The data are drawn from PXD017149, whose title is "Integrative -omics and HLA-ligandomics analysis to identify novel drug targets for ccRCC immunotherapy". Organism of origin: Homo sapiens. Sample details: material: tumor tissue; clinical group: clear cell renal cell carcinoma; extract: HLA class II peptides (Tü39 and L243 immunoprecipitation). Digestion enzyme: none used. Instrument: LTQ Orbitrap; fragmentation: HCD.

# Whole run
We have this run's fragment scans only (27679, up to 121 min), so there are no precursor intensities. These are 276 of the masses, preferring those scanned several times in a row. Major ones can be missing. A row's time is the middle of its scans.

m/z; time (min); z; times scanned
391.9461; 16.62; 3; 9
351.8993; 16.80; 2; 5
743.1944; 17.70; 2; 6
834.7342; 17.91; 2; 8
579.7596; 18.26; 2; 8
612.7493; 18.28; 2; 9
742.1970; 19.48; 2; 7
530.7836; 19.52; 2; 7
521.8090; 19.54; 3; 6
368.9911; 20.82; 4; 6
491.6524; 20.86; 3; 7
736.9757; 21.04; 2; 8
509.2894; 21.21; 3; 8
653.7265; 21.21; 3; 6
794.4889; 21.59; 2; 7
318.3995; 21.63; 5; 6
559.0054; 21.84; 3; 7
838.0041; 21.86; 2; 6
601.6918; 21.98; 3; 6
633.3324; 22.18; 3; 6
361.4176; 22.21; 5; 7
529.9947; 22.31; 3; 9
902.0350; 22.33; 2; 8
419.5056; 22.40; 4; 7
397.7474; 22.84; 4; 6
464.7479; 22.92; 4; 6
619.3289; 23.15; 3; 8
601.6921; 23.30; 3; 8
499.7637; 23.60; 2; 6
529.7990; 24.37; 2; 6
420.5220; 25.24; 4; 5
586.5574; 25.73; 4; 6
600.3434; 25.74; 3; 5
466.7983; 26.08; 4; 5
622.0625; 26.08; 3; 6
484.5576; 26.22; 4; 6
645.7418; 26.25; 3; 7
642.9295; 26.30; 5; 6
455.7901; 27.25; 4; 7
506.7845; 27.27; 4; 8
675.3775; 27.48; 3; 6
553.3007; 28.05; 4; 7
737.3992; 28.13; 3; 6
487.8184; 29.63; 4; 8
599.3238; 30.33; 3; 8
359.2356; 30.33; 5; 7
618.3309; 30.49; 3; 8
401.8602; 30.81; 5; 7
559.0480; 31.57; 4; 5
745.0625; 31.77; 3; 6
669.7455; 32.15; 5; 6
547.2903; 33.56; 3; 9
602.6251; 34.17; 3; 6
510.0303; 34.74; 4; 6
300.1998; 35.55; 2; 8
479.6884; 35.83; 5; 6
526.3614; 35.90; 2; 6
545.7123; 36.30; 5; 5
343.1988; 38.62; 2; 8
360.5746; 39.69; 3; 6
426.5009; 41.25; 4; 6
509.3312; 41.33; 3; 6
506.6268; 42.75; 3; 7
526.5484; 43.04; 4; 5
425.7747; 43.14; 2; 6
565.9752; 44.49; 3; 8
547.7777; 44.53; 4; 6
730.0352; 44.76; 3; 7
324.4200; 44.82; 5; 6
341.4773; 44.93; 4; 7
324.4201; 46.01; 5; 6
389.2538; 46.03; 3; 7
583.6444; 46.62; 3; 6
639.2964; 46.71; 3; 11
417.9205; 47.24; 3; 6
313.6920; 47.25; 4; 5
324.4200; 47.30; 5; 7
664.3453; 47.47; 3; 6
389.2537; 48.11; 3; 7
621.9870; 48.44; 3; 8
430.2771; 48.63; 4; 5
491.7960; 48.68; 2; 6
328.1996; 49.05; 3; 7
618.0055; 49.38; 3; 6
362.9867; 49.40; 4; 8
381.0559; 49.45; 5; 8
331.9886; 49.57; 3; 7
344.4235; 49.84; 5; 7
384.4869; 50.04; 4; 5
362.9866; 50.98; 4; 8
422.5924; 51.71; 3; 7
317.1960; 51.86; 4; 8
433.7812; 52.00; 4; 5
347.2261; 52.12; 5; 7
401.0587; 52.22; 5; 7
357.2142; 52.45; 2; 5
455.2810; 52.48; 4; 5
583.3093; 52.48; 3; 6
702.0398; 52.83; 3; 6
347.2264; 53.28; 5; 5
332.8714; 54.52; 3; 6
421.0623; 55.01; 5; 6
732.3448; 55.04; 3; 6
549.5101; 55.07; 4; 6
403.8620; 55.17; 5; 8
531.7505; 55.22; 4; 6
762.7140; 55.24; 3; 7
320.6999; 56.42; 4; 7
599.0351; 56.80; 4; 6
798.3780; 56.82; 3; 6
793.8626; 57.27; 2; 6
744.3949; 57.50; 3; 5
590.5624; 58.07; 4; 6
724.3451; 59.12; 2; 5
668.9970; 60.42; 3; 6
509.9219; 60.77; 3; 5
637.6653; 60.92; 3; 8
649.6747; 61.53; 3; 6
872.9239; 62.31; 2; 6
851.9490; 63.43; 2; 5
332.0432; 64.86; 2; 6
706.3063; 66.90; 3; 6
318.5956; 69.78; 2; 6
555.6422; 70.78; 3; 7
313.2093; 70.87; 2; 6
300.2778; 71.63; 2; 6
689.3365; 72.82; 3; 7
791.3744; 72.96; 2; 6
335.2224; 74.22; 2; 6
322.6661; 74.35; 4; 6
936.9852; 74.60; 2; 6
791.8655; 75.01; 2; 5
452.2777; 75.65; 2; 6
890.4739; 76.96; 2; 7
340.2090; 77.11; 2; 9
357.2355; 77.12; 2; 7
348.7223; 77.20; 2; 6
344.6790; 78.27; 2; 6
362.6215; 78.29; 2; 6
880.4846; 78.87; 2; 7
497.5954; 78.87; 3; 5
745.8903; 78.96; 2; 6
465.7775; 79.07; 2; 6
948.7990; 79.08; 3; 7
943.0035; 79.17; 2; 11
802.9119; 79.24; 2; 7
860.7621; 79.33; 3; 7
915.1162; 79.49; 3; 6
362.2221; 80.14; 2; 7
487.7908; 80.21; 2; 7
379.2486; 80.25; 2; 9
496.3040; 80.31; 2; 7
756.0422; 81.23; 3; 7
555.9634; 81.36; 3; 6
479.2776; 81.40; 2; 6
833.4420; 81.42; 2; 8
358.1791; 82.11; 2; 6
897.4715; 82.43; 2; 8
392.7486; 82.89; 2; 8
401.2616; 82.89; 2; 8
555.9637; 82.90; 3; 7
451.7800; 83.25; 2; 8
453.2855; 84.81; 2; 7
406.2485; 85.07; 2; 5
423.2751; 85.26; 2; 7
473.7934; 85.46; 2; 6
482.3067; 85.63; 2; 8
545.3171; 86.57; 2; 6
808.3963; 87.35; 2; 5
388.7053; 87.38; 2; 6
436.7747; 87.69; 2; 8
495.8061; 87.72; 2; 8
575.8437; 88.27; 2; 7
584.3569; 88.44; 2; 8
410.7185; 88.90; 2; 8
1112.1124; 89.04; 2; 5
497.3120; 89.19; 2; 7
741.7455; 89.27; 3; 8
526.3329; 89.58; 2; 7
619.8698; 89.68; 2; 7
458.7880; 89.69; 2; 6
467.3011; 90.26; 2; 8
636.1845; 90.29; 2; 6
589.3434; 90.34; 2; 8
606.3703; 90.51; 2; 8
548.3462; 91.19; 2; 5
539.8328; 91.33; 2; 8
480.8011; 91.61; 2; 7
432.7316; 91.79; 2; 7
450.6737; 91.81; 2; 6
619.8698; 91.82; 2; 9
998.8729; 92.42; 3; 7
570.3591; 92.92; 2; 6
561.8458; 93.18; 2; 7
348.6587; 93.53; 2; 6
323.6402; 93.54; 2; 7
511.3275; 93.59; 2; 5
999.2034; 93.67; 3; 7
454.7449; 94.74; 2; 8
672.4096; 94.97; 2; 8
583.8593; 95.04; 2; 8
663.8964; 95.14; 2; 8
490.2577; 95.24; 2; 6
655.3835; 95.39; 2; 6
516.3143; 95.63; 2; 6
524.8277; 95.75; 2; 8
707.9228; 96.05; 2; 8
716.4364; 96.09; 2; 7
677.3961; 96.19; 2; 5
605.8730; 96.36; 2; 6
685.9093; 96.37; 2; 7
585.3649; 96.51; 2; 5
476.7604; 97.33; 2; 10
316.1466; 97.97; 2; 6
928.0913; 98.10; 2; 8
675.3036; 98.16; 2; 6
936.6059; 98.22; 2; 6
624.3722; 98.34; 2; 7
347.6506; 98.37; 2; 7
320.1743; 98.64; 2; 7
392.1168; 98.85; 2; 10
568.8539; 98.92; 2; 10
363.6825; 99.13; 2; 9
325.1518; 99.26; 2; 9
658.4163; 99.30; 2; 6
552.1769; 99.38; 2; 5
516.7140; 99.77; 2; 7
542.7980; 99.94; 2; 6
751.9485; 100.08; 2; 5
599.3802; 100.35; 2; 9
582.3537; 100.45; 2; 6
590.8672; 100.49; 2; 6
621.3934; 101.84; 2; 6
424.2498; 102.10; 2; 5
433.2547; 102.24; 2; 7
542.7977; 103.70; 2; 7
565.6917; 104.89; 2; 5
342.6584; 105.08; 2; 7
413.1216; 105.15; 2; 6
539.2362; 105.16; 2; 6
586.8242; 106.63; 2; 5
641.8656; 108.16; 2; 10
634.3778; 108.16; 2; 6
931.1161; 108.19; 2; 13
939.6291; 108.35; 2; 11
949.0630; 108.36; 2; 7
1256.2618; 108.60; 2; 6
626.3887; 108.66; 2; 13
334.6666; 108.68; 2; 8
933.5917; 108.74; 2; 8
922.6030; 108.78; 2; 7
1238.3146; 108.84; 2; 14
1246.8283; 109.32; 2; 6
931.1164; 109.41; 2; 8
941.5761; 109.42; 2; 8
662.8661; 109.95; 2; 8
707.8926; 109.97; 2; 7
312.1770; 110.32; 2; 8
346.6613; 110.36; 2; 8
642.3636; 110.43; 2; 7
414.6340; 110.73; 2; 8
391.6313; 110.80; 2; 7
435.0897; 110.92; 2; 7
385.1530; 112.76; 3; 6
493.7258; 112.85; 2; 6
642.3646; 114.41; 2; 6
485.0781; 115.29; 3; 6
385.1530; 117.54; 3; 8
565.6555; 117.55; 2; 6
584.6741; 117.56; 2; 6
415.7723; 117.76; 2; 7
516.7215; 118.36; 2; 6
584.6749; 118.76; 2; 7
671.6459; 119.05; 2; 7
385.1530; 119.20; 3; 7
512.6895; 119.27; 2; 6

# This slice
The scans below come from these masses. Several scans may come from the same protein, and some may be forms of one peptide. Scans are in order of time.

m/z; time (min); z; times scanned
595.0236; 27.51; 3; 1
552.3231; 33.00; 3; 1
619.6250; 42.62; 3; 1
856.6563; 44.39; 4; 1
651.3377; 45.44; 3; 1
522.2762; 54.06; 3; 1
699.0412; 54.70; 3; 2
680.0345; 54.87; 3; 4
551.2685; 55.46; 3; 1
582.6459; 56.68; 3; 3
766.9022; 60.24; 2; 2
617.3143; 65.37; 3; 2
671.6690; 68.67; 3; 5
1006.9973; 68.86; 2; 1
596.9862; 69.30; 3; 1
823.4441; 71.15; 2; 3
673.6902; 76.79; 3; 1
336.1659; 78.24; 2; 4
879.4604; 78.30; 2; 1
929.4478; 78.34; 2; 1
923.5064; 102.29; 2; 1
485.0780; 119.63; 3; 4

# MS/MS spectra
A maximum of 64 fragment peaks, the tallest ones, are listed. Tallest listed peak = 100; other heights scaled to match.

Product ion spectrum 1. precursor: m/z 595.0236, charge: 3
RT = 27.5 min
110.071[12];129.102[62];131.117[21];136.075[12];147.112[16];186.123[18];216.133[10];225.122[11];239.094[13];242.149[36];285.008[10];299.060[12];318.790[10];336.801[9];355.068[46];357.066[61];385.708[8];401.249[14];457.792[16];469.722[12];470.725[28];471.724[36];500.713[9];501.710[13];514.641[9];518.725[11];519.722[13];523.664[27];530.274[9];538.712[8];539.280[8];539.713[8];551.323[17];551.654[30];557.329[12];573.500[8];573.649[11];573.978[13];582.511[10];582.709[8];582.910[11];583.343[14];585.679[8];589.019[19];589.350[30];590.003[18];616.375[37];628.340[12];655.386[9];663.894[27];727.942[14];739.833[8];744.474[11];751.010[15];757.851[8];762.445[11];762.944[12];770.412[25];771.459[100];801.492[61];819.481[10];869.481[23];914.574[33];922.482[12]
Suggested sequence: LQSKNAGAVIGKGGKNIK
Est. probability: 0.99
Protein: Heterogeneous nuclear ribonucleoprotein K (HNRNPK, P61978)
Ions assigned: y16(2+) 771.459; y1-H2O 129.102; y8 801.492; y6 616.375; b2 242.149; y9 914.574; parent-NH3(3+) 589.350; y14(2+) 663.894; b8 770.412; b9 869.481; parent-H2O(3+) 589.019; internal-GK 186.123; y9(2+) 457.792; y1 147.112; y8(2+) 401.249; y15(2+) 727.942; y17(3+) 557.329; y16-NH3(2+) 762.944; y7 744.474; b2-NH3 225.122; internal-SK 216.133; y14-NH3(2+) 655.386; y16(3+) 514.641; b8(2+) 385.708

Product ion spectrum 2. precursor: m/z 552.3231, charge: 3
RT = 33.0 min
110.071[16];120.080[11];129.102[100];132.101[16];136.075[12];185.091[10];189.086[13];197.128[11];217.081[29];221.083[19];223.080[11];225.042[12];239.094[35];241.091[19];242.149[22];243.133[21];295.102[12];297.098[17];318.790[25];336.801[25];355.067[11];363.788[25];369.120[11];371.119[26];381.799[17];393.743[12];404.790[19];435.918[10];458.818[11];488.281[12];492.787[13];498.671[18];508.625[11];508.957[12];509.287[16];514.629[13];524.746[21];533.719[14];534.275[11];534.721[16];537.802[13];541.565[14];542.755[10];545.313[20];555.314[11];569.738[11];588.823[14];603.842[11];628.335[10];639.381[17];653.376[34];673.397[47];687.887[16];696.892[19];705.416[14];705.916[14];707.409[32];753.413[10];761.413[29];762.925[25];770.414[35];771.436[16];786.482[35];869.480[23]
Against scan 1, the neutral mass is about 128.10 Da lighter. Recurring here: scan 1's b2, b8 and b9. Shifted by that mass, divided by the ion's charge: that scan's y6 to 488.281 (y5 here), y8 to 673.397 (y7 here), y9 to 786.482 (y8 here), y9(2+) to 393.743 (y8(2+) here), y16(2+) to 707.409 (y15(2+) here).
Suggested sequence: LQSKNAGAVIGKGGKNI
Est. probability: 0.99
Protein: Heterogeneous nuclear ribonucleoprotein K (HNRNPK, P61978)
Ions assigned: y7 673.397; y8 786.482; b8 770.414; y15(2+) 707.409; y16-NH3(2+) 762.925; b9 869.480; b2 242.149; b15-NH3(2+) 696.892; y16(2+) 771.436; y1 132.101; b15(2+) M+1 705.916; b15(2+) 705.416; y16(3+) 514.629; y5 488.281; y8(2+) 393.743

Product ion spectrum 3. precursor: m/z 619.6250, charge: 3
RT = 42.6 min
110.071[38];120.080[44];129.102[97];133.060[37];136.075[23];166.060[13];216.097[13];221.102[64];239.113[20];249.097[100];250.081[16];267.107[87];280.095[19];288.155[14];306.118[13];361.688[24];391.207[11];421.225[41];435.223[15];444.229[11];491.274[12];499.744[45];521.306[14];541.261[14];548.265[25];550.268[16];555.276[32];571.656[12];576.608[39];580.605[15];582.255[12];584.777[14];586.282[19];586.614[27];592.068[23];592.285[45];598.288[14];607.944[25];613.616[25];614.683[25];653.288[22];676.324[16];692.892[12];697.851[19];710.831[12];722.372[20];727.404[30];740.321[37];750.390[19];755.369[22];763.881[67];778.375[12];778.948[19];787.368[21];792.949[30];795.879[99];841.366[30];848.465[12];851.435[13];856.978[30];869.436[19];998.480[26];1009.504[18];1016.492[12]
Suggested sequence: EHGIRFFETSAKSSM[Oxidation]N
Est. probability: 0.99
Protein: Ras-related protein Rab-13 (RAB13, P51153)
Ions assigned: b2-H2O 249.097; y14(2+) 795.879; b2 267.107; y14-CH4SO(2+) 763.881; b8-H2O(2+) 499.744; immonium F 120.080; y15(3+) 576.608; immonium H 110.071; y1 133.060; y7 740.321; y8 841.366; b8-H2O 998.480; parent-H2O(3+) 613.616; b6-H2O(2+) 361.688; y6 653.288; y14-NH3(2+) 787.368; b6-H2O 722.372; a2 239.113; b7-H2O 869.436; y2 280.095; b9-H2O(2+) 550.268; y7-CH4SO 676.324; b7-H2O(2+) 435.223; b5-H2O(2+) 288.155; parent-CH4SO(3+) 598.288; b3-H2O 306.118; y2-CH4SO 216.097; y5 582.255; y12(2+) 710.831; b8 1016.492; b7(2+) 444.229

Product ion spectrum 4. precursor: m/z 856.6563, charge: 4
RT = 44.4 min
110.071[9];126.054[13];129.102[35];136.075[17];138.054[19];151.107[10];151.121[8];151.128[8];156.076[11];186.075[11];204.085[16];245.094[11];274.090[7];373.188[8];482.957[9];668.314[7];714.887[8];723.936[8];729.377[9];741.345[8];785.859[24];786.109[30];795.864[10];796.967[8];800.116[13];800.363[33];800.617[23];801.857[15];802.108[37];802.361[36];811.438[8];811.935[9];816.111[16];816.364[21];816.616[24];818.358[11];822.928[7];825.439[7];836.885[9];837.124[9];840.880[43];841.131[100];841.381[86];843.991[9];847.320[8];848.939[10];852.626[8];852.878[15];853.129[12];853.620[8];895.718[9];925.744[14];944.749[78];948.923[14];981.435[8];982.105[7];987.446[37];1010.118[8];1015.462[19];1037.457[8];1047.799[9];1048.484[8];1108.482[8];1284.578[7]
Suggested sequence: no peptide assigned

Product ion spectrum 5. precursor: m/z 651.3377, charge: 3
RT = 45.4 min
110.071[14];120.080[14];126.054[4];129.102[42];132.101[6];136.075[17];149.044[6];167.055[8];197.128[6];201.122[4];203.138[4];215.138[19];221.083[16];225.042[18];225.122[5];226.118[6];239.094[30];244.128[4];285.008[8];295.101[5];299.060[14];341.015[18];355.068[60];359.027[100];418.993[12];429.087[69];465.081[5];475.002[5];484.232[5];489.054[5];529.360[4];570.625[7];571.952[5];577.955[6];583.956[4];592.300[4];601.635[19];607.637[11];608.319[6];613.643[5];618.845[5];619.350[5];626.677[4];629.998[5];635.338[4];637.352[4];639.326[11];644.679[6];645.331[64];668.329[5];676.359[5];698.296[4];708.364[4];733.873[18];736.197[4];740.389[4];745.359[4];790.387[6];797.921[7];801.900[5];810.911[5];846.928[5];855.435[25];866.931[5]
Suggested sequence: ELDKDDESLRKYKEAL
Est. probability: 0.99
Protein: Rho GDP-dissociation inhibitor 1 (ARHGDIA, P52565)
Ions assigned: parent-H2O(3+) 645.331; y14(2+) 855.435; a2 215.138; y12(2+) 733.873; immonium Y 136.075; y13(2+) 797.921; y14(3+) 570.625; y1 132.101; y15(3+) 608.319; b13-H2O(2+) 801.900; y11(2+) 676.359; y14-NH3(2+) 846.928; y10(2+) M+1 619.350; b2-H2O 225.122; y10(2+) 618.845; b13(2+) 810.911; y2 203.138; b6-H2O 698.296

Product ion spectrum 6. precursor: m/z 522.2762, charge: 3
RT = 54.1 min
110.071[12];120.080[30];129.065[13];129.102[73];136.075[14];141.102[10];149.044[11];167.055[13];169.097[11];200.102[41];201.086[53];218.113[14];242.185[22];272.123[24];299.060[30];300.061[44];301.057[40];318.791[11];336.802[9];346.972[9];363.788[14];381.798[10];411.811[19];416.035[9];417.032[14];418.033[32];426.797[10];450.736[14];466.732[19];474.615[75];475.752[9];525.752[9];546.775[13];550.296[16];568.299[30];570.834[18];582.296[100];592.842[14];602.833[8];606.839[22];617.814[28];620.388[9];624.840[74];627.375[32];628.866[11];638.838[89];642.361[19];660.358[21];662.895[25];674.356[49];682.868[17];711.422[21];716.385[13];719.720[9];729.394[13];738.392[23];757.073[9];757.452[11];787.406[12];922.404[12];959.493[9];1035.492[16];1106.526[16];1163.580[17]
Suggested sequence: LKM[Oxidation]FGIDRDAIAQA
Est. probability: 0.90
Protein: Transketolase (TKT, P29401)
Ions assigned: b10(2+) 582.296; b11(2+) 638.838; y2-NH3 201.086; b12(2+) 674.356; y2-H2O 200.102; immonium F 120.080; y3-NH3 272.123; b13(2+) 738.392; b2 242.185; b10 1163.580; y2 218.113; b9(2+) 546.775

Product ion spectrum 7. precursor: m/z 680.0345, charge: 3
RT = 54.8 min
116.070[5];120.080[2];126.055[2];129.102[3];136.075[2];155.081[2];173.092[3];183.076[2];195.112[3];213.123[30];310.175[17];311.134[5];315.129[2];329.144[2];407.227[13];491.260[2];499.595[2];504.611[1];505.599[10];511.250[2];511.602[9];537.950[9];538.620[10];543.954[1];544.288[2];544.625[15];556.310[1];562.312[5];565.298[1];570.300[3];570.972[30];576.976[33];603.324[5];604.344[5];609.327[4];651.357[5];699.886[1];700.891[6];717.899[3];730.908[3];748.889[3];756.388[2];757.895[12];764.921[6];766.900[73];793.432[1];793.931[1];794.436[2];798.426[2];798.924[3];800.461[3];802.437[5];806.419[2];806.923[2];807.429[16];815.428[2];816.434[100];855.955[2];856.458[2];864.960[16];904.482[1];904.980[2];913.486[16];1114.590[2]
Suggested sequence: EAQVKIWRRSYDVPPPP
Est. probability: 0.90
Protein: Probable phosphoglycerate mutase 4 (PGAM4, Q8N0Y7) (or a close relative)
Ions assigned: b13(2+) 816.434; b12(2+) 766.900; y2 213.123; y3 310.175; b14(2+) 864.960; b15(2+) 913.486; b13-H2O(2+) 807.429; y4 407.227; b12-H2O(2+) 757.895; y1 116.070; b3-H2O 311.134; y2-H2O 195.112; a2 173.092; b14-H2O(2+) M+1 856.458; b14-H2O(2+) 855.955; b3 329.144; immonium Y 136.075; b15-NH3(2+) 904.980; b2-H2O 183.076; b5 556.310; b15-H2O(2+) 904.482

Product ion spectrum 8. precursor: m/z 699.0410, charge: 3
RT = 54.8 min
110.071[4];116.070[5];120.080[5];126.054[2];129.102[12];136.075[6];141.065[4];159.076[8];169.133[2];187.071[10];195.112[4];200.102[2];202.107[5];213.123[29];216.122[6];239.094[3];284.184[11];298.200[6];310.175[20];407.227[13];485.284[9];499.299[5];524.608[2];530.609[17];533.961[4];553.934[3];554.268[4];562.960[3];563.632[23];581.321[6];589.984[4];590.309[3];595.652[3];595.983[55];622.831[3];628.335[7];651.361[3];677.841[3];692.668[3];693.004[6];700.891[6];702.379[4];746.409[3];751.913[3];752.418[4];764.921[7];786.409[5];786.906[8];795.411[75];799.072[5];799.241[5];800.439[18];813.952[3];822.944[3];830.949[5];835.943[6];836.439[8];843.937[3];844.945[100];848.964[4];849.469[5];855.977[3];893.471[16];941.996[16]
Relative to scan 7, the neutral mass is about 57.02 Da heavier. The peaks in common include that scan's y1, y2, y3 and y4. Shifted by that mass, divided by the ion's charge: scan 7's b12(2+) to 795.411 (b13(2+) here), b13(2+) to 844.945 (b14(2+) here), b14(2+) to 893.471 (b15(2+) here), b15(2+) to 941.996 (b16(2+) here).
Suggested sequence: GEAQVKIWRRSYDVPPPP
Est. probability: 0.90
Protein: Probable phosphoglycerate mutase 4 (PGAM4, Q8N0Y7) (or a close relative)
Ions assigned: b14(2+) 844.945; b13(2+) 795.411; y2 213.123; y3 310.175; b15(2+) 893.471; b16(2+) 941.996; y4 407.227; b2 187.071; b14-NH3(2+) 836.439; b13-H2O(2+) M+1 786.906; a2 159.076; b14-H2O(2+) 835.943; immonium Y 136.075; b13-H2O(2+) 786.409; y1 116.070; y2-H2O 195.112; internal-AQ 200.102

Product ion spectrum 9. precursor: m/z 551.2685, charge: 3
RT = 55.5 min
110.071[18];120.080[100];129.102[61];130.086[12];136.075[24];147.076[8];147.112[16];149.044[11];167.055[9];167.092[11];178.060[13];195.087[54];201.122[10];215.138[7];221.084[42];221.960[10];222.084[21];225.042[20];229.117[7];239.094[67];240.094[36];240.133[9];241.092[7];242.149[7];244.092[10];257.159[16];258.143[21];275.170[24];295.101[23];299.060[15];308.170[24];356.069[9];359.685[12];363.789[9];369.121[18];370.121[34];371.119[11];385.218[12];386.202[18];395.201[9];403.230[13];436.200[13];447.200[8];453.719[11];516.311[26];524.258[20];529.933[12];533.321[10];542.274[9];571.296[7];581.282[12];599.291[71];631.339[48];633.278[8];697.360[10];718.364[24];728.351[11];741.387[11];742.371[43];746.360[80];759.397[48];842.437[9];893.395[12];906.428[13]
Suggested sequence: GHLSFGFM[Oxidation]QDLQQK
Est. probability: 0.99
Protein: Macrosialin (CD68, P34810)
Ions assigned: immonium F 120.080; b7 746.360; b6 599.291; y1-H2O 129.102; b2 195.087; y5 631.339; y6 759.397; y6-NH3 742.371; y4 516.311; y2 275.170; a7 718.364; b3 308.170; y2-NH3 258.143; b5-H2O 524.258; immonium H 110.071; y3-NH3 386.202; y1 147.112; y2-H2O 257.159; y7 906.428; y3 403.230; b6-H2O 581.282; y3-H2O 385.218; parent-CH4SO(3+) 529.933; y1-NH3 130.086; b8 893.395; y7(2+) 453.719; b7-H2O 728.351; y6-H2O 741.387; a2 167.092; internal-LS 201.122; internal-QD 244.092; b5 542.274; b4 395.201; y7-CH4SO 842.437; b8(2+) 447.200; internal-LQ 242.149; internal-DL 229.117; a6 571.296

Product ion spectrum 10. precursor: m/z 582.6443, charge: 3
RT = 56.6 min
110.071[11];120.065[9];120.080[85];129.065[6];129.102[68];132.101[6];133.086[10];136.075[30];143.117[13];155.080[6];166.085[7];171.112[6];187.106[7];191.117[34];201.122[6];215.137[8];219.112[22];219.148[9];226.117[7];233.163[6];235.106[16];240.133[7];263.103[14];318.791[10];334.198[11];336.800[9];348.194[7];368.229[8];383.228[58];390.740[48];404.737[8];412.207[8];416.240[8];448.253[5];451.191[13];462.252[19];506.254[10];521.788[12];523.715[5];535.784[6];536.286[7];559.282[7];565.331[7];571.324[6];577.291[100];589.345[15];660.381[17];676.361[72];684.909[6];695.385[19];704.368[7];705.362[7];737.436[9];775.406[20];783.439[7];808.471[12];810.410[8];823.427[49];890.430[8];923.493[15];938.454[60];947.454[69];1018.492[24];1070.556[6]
Suggested sequence: AGKKYFIDFVARETT
Est. probability: 0.99
Protein: Kininogen-1 (KNG1, P01042)
Ions assigned: y5 577.291; b3-H2O(2+) 120.080; y6 676.361; y8 938.454; y7 823.427; immonium Y 136.075; b6 695.385; b8(2+) 462.252; internal-DF-CO 235.106; b8 923.493; internal-DF 263.103; internal-VA-CO 143.117; b7 808.471; y4 506.254; y1 120.065; b4-NH3 368.229; b7(2+) 404.737; b9(2+) M+1 536.286; b3-NH3 240.133; y5-H2O 559.282; b6(2+) 348.194; b9(2+) 535.784; b9 1070.556; b2 129.065; internal-VA 171.112

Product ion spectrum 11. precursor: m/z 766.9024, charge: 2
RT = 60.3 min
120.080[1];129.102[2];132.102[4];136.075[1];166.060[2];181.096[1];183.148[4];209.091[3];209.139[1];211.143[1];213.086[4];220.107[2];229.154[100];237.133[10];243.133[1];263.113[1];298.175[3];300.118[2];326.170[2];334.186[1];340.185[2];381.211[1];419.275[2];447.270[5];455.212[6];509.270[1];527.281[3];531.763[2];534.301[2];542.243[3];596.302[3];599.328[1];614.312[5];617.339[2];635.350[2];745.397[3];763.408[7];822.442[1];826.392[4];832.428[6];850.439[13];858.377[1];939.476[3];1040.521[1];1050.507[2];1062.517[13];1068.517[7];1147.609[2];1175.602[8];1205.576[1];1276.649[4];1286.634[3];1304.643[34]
Suggested sequence: VHPISTQSPDLEPI
Est. probability: 0.99
Protein: Kininogen-1 (KNG1, P01042)
Ions assigned: y2 229.154; b12 1304.643; b10 1062.517; b8 850.439; b2 237.133; b11 1175.602; y10-H2O 1068.517; b7 763.408; b8-H2O 832.428; internal-PDLE 455.212; internal-PISTQS 614.312; b4 447.270; internal-PD 213.086; a12 1276.649; y1 132.102; internal-PISTQ 527.281; b7-H2O 745.397; b12-H2O 1286.634; internal-PIS 298.175; internal-PDL 326.170; b6-H2O 617.339; b5 534.301; y3-H2O 340.185; internal-SPD 300.118; a11 1147.609; b6 635.350; b10(2+) 531.763; a4 419.275; y2-H2O 211.143; a8 822.442; internal-LE 243.133; a2 209.139; b3 334.186

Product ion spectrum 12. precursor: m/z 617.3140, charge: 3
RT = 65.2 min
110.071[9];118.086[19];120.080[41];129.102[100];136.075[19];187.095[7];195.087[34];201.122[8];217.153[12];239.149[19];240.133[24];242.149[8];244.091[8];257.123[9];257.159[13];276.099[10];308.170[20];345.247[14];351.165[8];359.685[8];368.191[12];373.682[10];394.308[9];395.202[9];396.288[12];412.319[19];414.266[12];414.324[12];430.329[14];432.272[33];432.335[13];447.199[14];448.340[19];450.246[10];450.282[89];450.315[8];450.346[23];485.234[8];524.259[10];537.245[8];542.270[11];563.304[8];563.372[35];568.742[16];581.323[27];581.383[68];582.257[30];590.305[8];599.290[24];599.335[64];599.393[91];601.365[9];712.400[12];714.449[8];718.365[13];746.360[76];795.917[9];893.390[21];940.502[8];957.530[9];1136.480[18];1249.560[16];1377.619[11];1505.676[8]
Compared with scan 9, this peptide measures about 198.14 Da heavier. The peaks in common include scan 9's b2, b3, b4, b5, b6, b7, b8 and b8(2+). Shifted by that mass: that scan's y1 to 345.247 (y3 here), y3 to 601.365 (y5 here), y4 to 714.449 (y6 here), y6 to 957.530 (y8 here).
Suggested sequence: GHLSFGFM[Oxidation]QDLQQKVV
Est. probability: 0.99
Protein: Macrosialin (CD68, P34810)
Ions assigned: b7 746.360; immonium F 120.080; b2 195.087; b6 599.290; b8 893.390; b3 308.170; y1 118.086; b10 1136.480; b10(2+) 568.742; b11 1249.560; y3 345.247; b8(2+) 447.199; a7 718.365; y2 217.153; b5 542.270; b12 1377.619; b5-H2O 524.259; b7(2+) 373.682; immonium H 110.071; b4 395.202; y8 957.530; y5 601.365; y6 714.449; b13 1505.676; internal-QDLQ 485.234; y8-NH3 940.502

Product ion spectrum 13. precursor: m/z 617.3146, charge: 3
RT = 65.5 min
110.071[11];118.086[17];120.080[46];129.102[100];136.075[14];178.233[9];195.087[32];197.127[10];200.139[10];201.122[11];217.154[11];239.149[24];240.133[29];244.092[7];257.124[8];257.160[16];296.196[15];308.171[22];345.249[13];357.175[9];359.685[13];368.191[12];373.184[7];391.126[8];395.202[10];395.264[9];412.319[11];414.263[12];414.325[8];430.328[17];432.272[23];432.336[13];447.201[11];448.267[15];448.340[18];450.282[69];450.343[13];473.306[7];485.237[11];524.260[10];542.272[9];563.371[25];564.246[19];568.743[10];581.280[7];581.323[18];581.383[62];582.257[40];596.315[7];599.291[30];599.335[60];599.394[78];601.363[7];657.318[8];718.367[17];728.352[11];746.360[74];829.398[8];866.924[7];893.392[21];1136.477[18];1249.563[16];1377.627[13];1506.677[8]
The same precursor as scan 12 and at about the same time. Recurring here: that scan's b10, b10(2+), b11, b12, y1, y2, y3 and y5.
Suggested sequence: GHLSFGFM[Oxidation]QDLQQKVV
Est. probability: 0.99
Protein: Macrosialin (CD68, P34810)
Ions assigned: b7 746.360; immonium F 120.080; b2 195.087; b6 599.291; b3 308.171; b8 893.392; b10 1136.477; a7 718.367; y1 118.086; b11 1249.563; b12 1377.627; y3 345.249; internal-QDLQ 485.237; b7-H2O 728.352; b8(2+) 447.201; immonium H 110.071; y2 217.154; b4 395.202; b5-H2O 524.260; b10(2+) 568.743; b5 542.272; internal-QDL 357.175; internal-M[Oxidation]QD 391.126; b8-CH4SO 829.398; y4 473.306; b15(2+) 866.924; y5 601.363; b6-H2O 581.280

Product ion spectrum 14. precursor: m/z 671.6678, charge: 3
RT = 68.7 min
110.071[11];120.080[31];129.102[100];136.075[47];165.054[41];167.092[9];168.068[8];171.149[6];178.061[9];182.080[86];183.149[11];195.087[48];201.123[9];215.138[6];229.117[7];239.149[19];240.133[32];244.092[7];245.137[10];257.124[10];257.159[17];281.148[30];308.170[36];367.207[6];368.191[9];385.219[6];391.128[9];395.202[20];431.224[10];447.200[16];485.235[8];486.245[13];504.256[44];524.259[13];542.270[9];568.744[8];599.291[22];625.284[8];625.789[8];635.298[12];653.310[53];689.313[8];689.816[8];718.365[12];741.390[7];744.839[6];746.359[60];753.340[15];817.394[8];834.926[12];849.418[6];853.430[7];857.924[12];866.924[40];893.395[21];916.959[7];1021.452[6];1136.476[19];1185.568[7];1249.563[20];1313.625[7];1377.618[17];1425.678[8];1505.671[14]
Compared with scan 13, this peptide measures about 163.06 Da heavier. The peaks in common include scan 13's b7, b8, b8(2+), b10, b10(2+), b11, b12 and b15(2+). Shifted by that mass: scan 13's y1 to 281.148 (y2 here).
Suggested sequence: GHLSFGFM[Oxidation]QDLQQKVVY
Est. probability: 0.99
Protein: Macrosialin (CD68, P34810)
Ions assigned: y1 182.080; b7 746.359; b2 195.087; immonium Y 136.075; b15(2+) 866.924; b3 308.170; immonium F 120.080; y2 281.148; b6 599.291; b8 893.395; b4 395.202; b11 1249.563; b10 1136.476; b12 1377.618; internal-QK 257.159; b8(2+) 447.200; b13(2+) 753.340; b13 1505.671; b5-H2O 524.259; b15-H2O(2+) 857.924; a7 718.365; immonium H 110.071; internal-QQ 257.124; a2 167.092; internal-LS 201.123; internal-M[Oxidation]QD 391.128; b5 542.270; b12(2+) M+1 689.816; b14(2+) 817.394; b12(2+) 689.313; internal-QDLQ 485.235; b11(2+) M+1 625.789; b11(2+) 625.284; b10(2+) 568.744; internal-QD 244.092; internal-DL 229.117; b11-CH4SO 1185.568; b12-CH4SO 1313.625; b9 1021.452; a4 367.207; internal-QQK 385.219

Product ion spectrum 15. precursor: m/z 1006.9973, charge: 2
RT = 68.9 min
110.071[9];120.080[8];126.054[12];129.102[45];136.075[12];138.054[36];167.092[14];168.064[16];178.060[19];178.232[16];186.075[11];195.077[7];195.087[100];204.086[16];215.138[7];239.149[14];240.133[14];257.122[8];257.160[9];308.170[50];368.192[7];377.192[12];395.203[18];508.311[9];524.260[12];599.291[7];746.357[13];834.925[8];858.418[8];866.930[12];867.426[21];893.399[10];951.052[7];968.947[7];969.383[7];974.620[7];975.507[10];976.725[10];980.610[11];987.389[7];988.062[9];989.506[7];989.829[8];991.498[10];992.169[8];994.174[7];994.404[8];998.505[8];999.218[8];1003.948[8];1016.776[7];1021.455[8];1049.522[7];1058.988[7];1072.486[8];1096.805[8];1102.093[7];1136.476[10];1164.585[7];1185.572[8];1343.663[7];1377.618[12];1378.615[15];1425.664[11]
The same neutral mass as scan 14, in a different charge state and at about the same time. Recurring here: that scan's b4, b6, b7, b8, b9, b10, b12 and b15(2+).
Suggested sequence: GHLSFGFM[Oxidation]QDLQQKVVY
Est. probability: 0.99
Protein: Macrosialin (CD68, P34810)
Ions assigned: b2 195.087; b3 308.170; b15(2+) M+1 867.426; b4 395.203; b12 M+1 1378.615; a2 167.092; b7 746.357; immonium Y 136.075; b5-H2O 524.260; b4-H2O 377.192; b12 1377.618; b15(2+) 866.930; y8-NH3 975.507; b8 893.399; b10 1136.476; internal-QK 257.160; y4 508.311; immonium H 110.071; immonium F 120.080; b11-CH4SO 1185.572; b15-NH3(2+) 858.418; internal-QQ 257.122; b9 1021.455; b10-CH4SO 1072.486; b6 599.291

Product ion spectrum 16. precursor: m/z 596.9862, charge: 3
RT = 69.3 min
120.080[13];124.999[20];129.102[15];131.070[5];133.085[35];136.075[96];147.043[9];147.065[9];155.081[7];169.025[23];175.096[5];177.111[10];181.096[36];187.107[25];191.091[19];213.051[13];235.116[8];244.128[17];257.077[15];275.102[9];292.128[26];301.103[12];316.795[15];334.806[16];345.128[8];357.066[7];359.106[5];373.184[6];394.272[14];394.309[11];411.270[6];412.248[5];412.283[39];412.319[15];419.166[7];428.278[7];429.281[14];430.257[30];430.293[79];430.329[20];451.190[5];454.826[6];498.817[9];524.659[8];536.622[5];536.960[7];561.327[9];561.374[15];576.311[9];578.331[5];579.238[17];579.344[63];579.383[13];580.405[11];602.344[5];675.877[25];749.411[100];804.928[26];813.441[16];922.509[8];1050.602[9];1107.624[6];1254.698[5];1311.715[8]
Suggested sequence: YQFFIRASTVKGFGPA
Est. probability: 0.90
Protein: Receptor-type tyrosine-protein phosphatase kappa (PTPRK, Q15262)
Ions assigned: y14(2+) 749.411; immonium Y 136.075; b2 292.128; y15-NH3(2+) 804.928; y2 187.107; y13(2+) 675.877; y3 244.128; y15(2+) 813.441; immonium F 120.080; b2-NH3 275.102; y6 576.311; y4-H2O 373.184; y12(2+) 602.344

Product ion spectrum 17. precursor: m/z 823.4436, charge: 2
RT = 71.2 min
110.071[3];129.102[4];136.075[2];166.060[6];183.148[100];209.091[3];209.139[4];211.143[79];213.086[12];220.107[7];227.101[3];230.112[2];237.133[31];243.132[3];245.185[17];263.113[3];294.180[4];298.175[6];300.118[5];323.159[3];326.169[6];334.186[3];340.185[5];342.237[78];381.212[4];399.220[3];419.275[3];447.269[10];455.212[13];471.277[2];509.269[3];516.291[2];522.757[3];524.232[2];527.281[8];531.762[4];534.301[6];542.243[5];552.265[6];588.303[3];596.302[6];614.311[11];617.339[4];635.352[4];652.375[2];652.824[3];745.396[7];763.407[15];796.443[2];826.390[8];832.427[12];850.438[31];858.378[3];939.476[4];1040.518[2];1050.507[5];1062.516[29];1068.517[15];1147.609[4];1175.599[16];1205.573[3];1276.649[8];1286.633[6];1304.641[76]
Relative to scan 11, the neutral mass is about 113.08 Da heavier. Recurring here: that scan's b5, b6, b7, b8, b10, b10(2+), b11 and b12. Shifted by that mass: scan 11's y1 to 245.185 (y2 here), y2 to 342.237 (y3 here).
Suggested sequence: VHPISTQSPDLEPIL
Est. probability: 0.99
Protein: Kininogen-1 (KNG1, P01042)
Ions assigned: internal-PI-CO 183.148; internal-PI 211.143; y3 342.237; b12 1304.641; b2 237.133; b8 850.438; b10 1062.516; y2 245.185; b11 1175.599; b7 763.407; internal-PDLE 455.212; b8-H2O 832.427; internal-PD 213.086; internal-PISTQS 614.311; b4 447.269; a12 1276.649; internal-PISTQ 527.281; b7-H2O 745.396; internal-PDL 326.169; internal-PIS 298.175; b5 534.301; internal-PDLEP 552.265; b12-H2O 1286.633; internal-SPD 300.118; internal-LEP 340.185; a2 209.139; a11 1147.609; b10(2+) 531.762; b6 635.352; b6-H2O 617.339; immonium H 110.071; a4 419.275; internal-EP 227.101; internal-LE 243.132; b12(2+) 652.824; b3 334.186; internal-PIST 399.220; internal-EP-H2O 209.091; b11(2+) 588.303; b10-H2O(2+) 522.757; y7 796.443; b5-H2O 516.291; internal-TQ 230.112; y4 471.277

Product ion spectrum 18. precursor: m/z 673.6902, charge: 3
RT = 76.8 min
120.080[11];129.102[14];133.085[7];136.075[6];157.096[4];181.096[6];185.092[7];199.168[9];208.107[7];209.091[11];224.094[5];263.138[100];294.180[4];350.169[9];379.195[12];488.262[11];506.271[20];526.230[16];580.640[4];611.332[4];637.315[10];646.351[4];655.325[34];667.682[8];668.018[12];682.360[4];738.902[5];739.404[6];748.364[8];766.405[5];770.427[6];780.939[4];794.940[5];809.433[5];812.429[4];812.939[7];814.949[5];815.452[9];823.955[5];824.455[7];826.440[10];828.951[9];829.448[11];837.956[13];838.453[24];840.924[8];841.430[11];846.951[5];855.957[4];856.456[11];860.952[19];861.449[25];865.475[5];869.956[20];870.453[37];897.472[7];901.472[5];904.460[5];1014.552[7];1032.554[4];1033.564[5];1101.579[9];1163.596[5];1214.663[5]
Suggested sequence: QPLGM[Oxidation]ISLMKRPPGFSPF
Est. probability: 0.99
Protein: Kininogen-1 (KNG1, P01042)
Ions assigned: y2 263.138; b16-NH3(2+) 870.453; b8-H2O 838.453; b16-H2O(2+) 869.956; b5-NH3 526.230; b4-NH3 379.195; parent-H2O(3+) M+1 668.018; y15(2+) M+1 841.430; immonium F 120.080; b8 856.456; b2-NH3 209.091; b15-H2O(2+) 826.440; y3 350.169; parent-H2O(3+) 667.682; y7 748.364; y15(2+) 840.924; internal-SP 185.092; b2-H2O 208.107; y16(2+) 897.472; y9-H2O 1014.552; y13(2+) M+1 739.404; y8 904.460; y16-CH4SO(2+) 865.475; y10 1163.596; y9 M+1 1033.564; y13(2+) 738.902; y9 1032.554; y12(2+) 682.360; internal-SP-CO 157.096

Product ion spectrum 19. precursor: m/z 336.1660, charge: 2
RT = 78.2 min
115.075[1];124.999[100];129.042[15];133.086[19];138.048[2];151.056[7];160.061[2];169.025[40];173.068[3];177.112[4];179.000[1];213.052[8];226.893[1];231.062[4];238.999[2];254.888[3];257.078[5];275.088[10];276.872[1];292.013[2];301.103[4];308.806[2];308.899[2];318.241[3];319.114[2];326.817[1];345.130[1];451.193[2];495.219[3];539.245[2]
Suggested sequence: unidentified

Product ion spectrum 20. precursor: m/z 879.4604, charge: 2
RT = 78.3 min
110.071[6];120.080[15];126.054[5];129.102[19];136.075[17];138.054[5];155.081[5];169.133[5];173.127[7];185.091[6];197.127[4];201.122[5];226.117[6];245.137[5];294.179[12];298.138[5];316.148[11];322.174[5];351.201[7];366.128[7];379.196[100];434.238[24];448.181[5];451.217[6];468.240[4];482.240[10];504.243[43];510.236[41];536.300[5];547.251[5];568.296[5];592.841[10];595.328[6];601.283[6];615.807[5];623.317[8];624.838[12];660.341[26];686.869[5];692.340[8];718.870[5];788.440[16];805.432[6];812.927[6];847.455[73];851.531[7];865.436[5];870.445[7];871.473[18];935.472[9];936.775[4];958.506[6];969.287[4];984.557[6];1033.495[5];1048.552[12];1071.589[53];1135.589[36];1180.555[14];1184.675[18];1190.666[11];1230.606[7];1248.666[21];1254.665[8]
Suggested sequence: [Gln->pyro-Glu]-QPLGMISLM[Oxidation]KRPPGFS
Est. probability: 0.99
Protein: Kininogen-1 (KNG1, P01042)
Ions assigned: b4 379.196; parent-CH4SO(2+) 847.455; y10-CH4SO 1071.589; y5 504.243; b5 510.236; y10 1135.589; y6 660.341; y11 1248.666; y8-CH4SO 871.473; y11-CH4SO 1184.675; y7 788.440; immonium F 120.080; a3 294.179; y11(2+) 624.838; y9 1048.552; b11-CH4SO 1190.666; a5 482.240; y11-CH4SO(2+) 592.841; y8 935.472; b7-H2O 692.340; b11 1254.665; b6 623.317; a4 351.201; parent-H2O(2+) 870.445; y9-CH4SO 984.557; a6 595.328; y10-CH4SO(2+) 536.300; b3 322.174; y13-CH4SO(2+) 686.869; y10(2+) 568.296; y13(2+) 718.870; internal-PG 155.081; y8(2+) 468.240
Likely interfering peptide: ISDYVFNTASLVYHE (2+), giving b2 201.122; b3 316.148; y3 448.181; y4 547.251; y9 1033.495; y10 1180.555

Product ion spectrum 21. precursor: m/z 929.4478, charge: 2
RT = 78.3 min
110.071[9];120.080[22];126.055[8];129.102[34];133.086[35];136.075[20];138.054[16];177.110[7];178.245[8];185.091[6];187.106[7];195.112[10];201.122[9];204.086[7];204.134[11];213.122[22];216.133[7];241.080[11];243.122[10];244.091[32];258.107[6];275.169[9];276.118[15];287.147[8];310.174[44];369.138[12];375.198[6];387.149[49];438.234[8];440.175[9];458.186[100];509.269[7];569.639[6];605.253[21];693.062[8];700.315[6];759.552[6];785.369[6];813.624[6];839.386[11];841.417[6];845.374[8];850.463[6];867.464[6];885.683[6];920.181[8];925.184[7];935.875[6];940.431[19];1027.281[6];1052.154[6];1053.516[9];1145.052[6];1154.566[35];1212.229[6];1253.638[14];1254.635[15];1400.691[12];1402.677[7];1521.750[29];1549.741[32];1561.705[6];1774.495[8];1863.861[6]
Suggested sequence: [Acetyl]-TDQAFVTLTTNDAYAKG
Est. probability: 0.99
Protein: Glycogenin-1 (GYG1, P46976)
Ions assigned: b4 458.186; b3 387.149; y11 1154.566; internal-DQ 244.091; immonium F 120.080; b5 605.253; immonium Y 136.075; y9 940.431; y12 M+1 1254.635; y12 1253.638; b3-H2O 369.138; y13 1400.691; b2-H2O 241.080; y8 839.386; y2 204.134; y10 1053.516; b4-H2O 440.175; y3 275.169; internal-VT 201.122; y4 438.234; y5 509.269; y2-NH3 187.106

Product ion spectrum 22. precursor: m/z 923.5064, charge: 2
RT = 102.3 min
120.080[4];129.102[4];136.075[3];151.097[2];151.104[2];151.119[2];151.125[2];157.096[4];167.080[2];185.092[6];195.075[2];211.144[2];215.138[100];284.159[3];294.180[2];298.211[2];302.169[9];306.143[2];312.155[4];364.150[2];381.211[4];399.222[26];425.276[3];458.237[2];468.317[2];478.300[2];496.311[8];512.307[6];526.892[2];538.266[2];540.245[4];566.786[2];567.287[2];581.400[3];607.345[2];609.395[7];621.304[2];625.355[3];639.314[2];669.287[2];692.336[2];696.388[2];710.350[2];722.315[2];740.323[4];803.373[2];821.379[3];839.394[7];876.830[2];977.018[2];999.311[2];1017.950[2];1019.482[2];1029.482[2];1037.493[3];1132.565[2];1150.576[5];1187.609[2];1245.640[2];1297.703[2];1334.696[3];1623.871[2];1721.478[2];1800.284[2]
Suggested sequence: VATGFYAEPTLLALPSPV
Est. probability: 0.99
Protein: Leukocyte immunoglobulin-like receptor subfamily B member 5 (LILRB5, O75023)
Ions assigned: y2 215.138; y4 399.222; y3 302.169; internal-PTLLA 496.311; internal-PTLLAL 609.395; b8 839.394; internal-PS 185.092; y5 512.307; b11 1150.576; y4-H2O 381.211; internal-PS-CO 157.096; immonium F 120.080; b8-H2O 821.379; immonium Y 136.075; b13 1334.696; b10 1037.493; internal-PTLL 425.276; y3-H2O 284.159; internal-PS-H2O 167.080; b10-H2O 1019.482; b6-H2O 621.304; b7-H2O 692.336; internal-TGF 306.143; b7 710.350; b11-H2O 1132.565; internal-LLA 298.211; b12-H2O 1245.640; internal-YAE 364.150; b6 639.314; internal-LP 211.144; b5-H2O 458.237

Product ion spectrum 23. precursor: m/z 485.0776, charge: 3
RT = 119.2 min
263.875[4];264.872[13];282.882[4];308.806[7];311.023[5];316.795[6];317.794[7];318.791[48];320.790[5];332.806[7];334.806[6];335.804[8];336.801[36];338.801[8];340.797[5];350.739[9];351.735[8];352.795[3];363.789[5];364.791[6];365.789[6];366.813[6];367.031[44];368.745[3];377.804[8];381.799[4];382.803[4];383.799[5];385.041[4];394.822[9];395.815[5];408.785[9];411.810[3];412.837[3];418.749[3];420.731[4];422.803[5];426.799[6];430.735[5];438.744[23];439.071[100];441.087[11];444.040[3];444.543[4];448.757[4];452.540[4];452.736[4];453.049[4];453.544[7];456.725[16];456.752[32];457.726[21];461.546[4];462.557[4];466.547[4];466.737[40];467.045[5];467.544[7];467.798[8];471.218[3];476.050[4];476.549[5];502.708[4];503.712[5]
Suggested sequence: no confident match

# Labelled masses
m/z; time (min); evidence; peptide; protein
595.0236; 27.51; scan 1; LQSKNAGAVIGKGGKNIK; HNRNPK
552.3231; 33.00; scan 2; LQSKNAGAVIGKGGKNI; HNRNPK
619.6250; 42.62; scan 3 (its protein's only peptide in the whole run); EHGIRFFETSAKSSM[Oxidation]N; RAB13 (rests on one peptide)
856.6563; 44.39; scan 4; unlabelled; -
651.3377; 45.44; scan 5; ELDKDDESLRKYKEAL; ARHGDIA
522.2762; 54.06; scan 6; LKM[Oxidation]FGIDRDAIAQA; TKT
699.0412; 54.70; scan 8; GEAQVKIWRRSYDVPPPP; PGAM4 (or a close relative)
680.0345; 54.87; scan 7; EAQVKIWRRSYDVPPPP; PGAM4 (or a close relative)
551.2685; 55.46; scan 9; GHLSFGFM[Oxidation]QDLQQK; CD68
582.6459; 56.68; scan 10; AGKKYFIDFVARETT; KNG1
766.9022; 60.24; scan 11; VHPISTQSPDLEPI; KNG1
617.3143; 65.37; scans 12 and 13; GHLSFGFM[Oxidation]QDLQQKVV; CD68
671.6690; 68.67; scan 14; GHLSFGFM[Oxidation]QDLQQKVVY; CD68
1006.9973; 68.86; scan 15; GHLSFGFM[Oxidation]QDLQQKVVY; CD68
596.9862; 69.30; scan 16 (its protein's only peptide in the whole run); YQFFIRASTVKGFGPA; PTPRK (rests on one peptide)
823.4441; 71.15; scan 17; VHPISTQSPDLEPIL; KNG1
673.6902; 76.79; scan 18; QPLGM[Oxidation]ISLMKRPPGFSPF; KNG1
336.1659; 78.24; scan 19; unlabelled; -
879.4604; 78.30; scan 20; [Gln->pyro-Glu]-QPLGMISLM[Oxidation]KRPPGFS; KNG1
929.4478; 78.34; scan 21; [Acetyl]-TDQAFVTLTTNDAYAKG; GYG1
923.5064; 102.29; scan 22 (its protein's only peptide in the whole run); VATGFYAEPTLLALPSPV; LILRB5 (rests on one peptide)
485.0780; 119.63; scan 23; unlabelled; -

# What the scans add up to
- Scans 1 and 2: 2 peptides of Heterogeneous nuclear ribonucleoprotein K (HNRNPK, P61978). These scans cover residues 49-66 of its 463 residues.
- Scans 7 and 8: 2 peptides of Probable phosphoglycerate mutase 4 (PGAM4, Q8N0Y7). These scans cover residues 108-125 of its 254 residues. Each could also come from a close relative.
- Scans 9, 12, 13, 14 and 15: 3 peptides of Macrosialin (CD68, P34810). These scans cover residues 221-237 of its 354 residues.
- Scans 10, 11, 17, 18 and 20: 5 peptides of Kininogen-1 (KNG1, P01042). These scans cover residues 146-160, 313-327 and 371-388 of its 644 residues.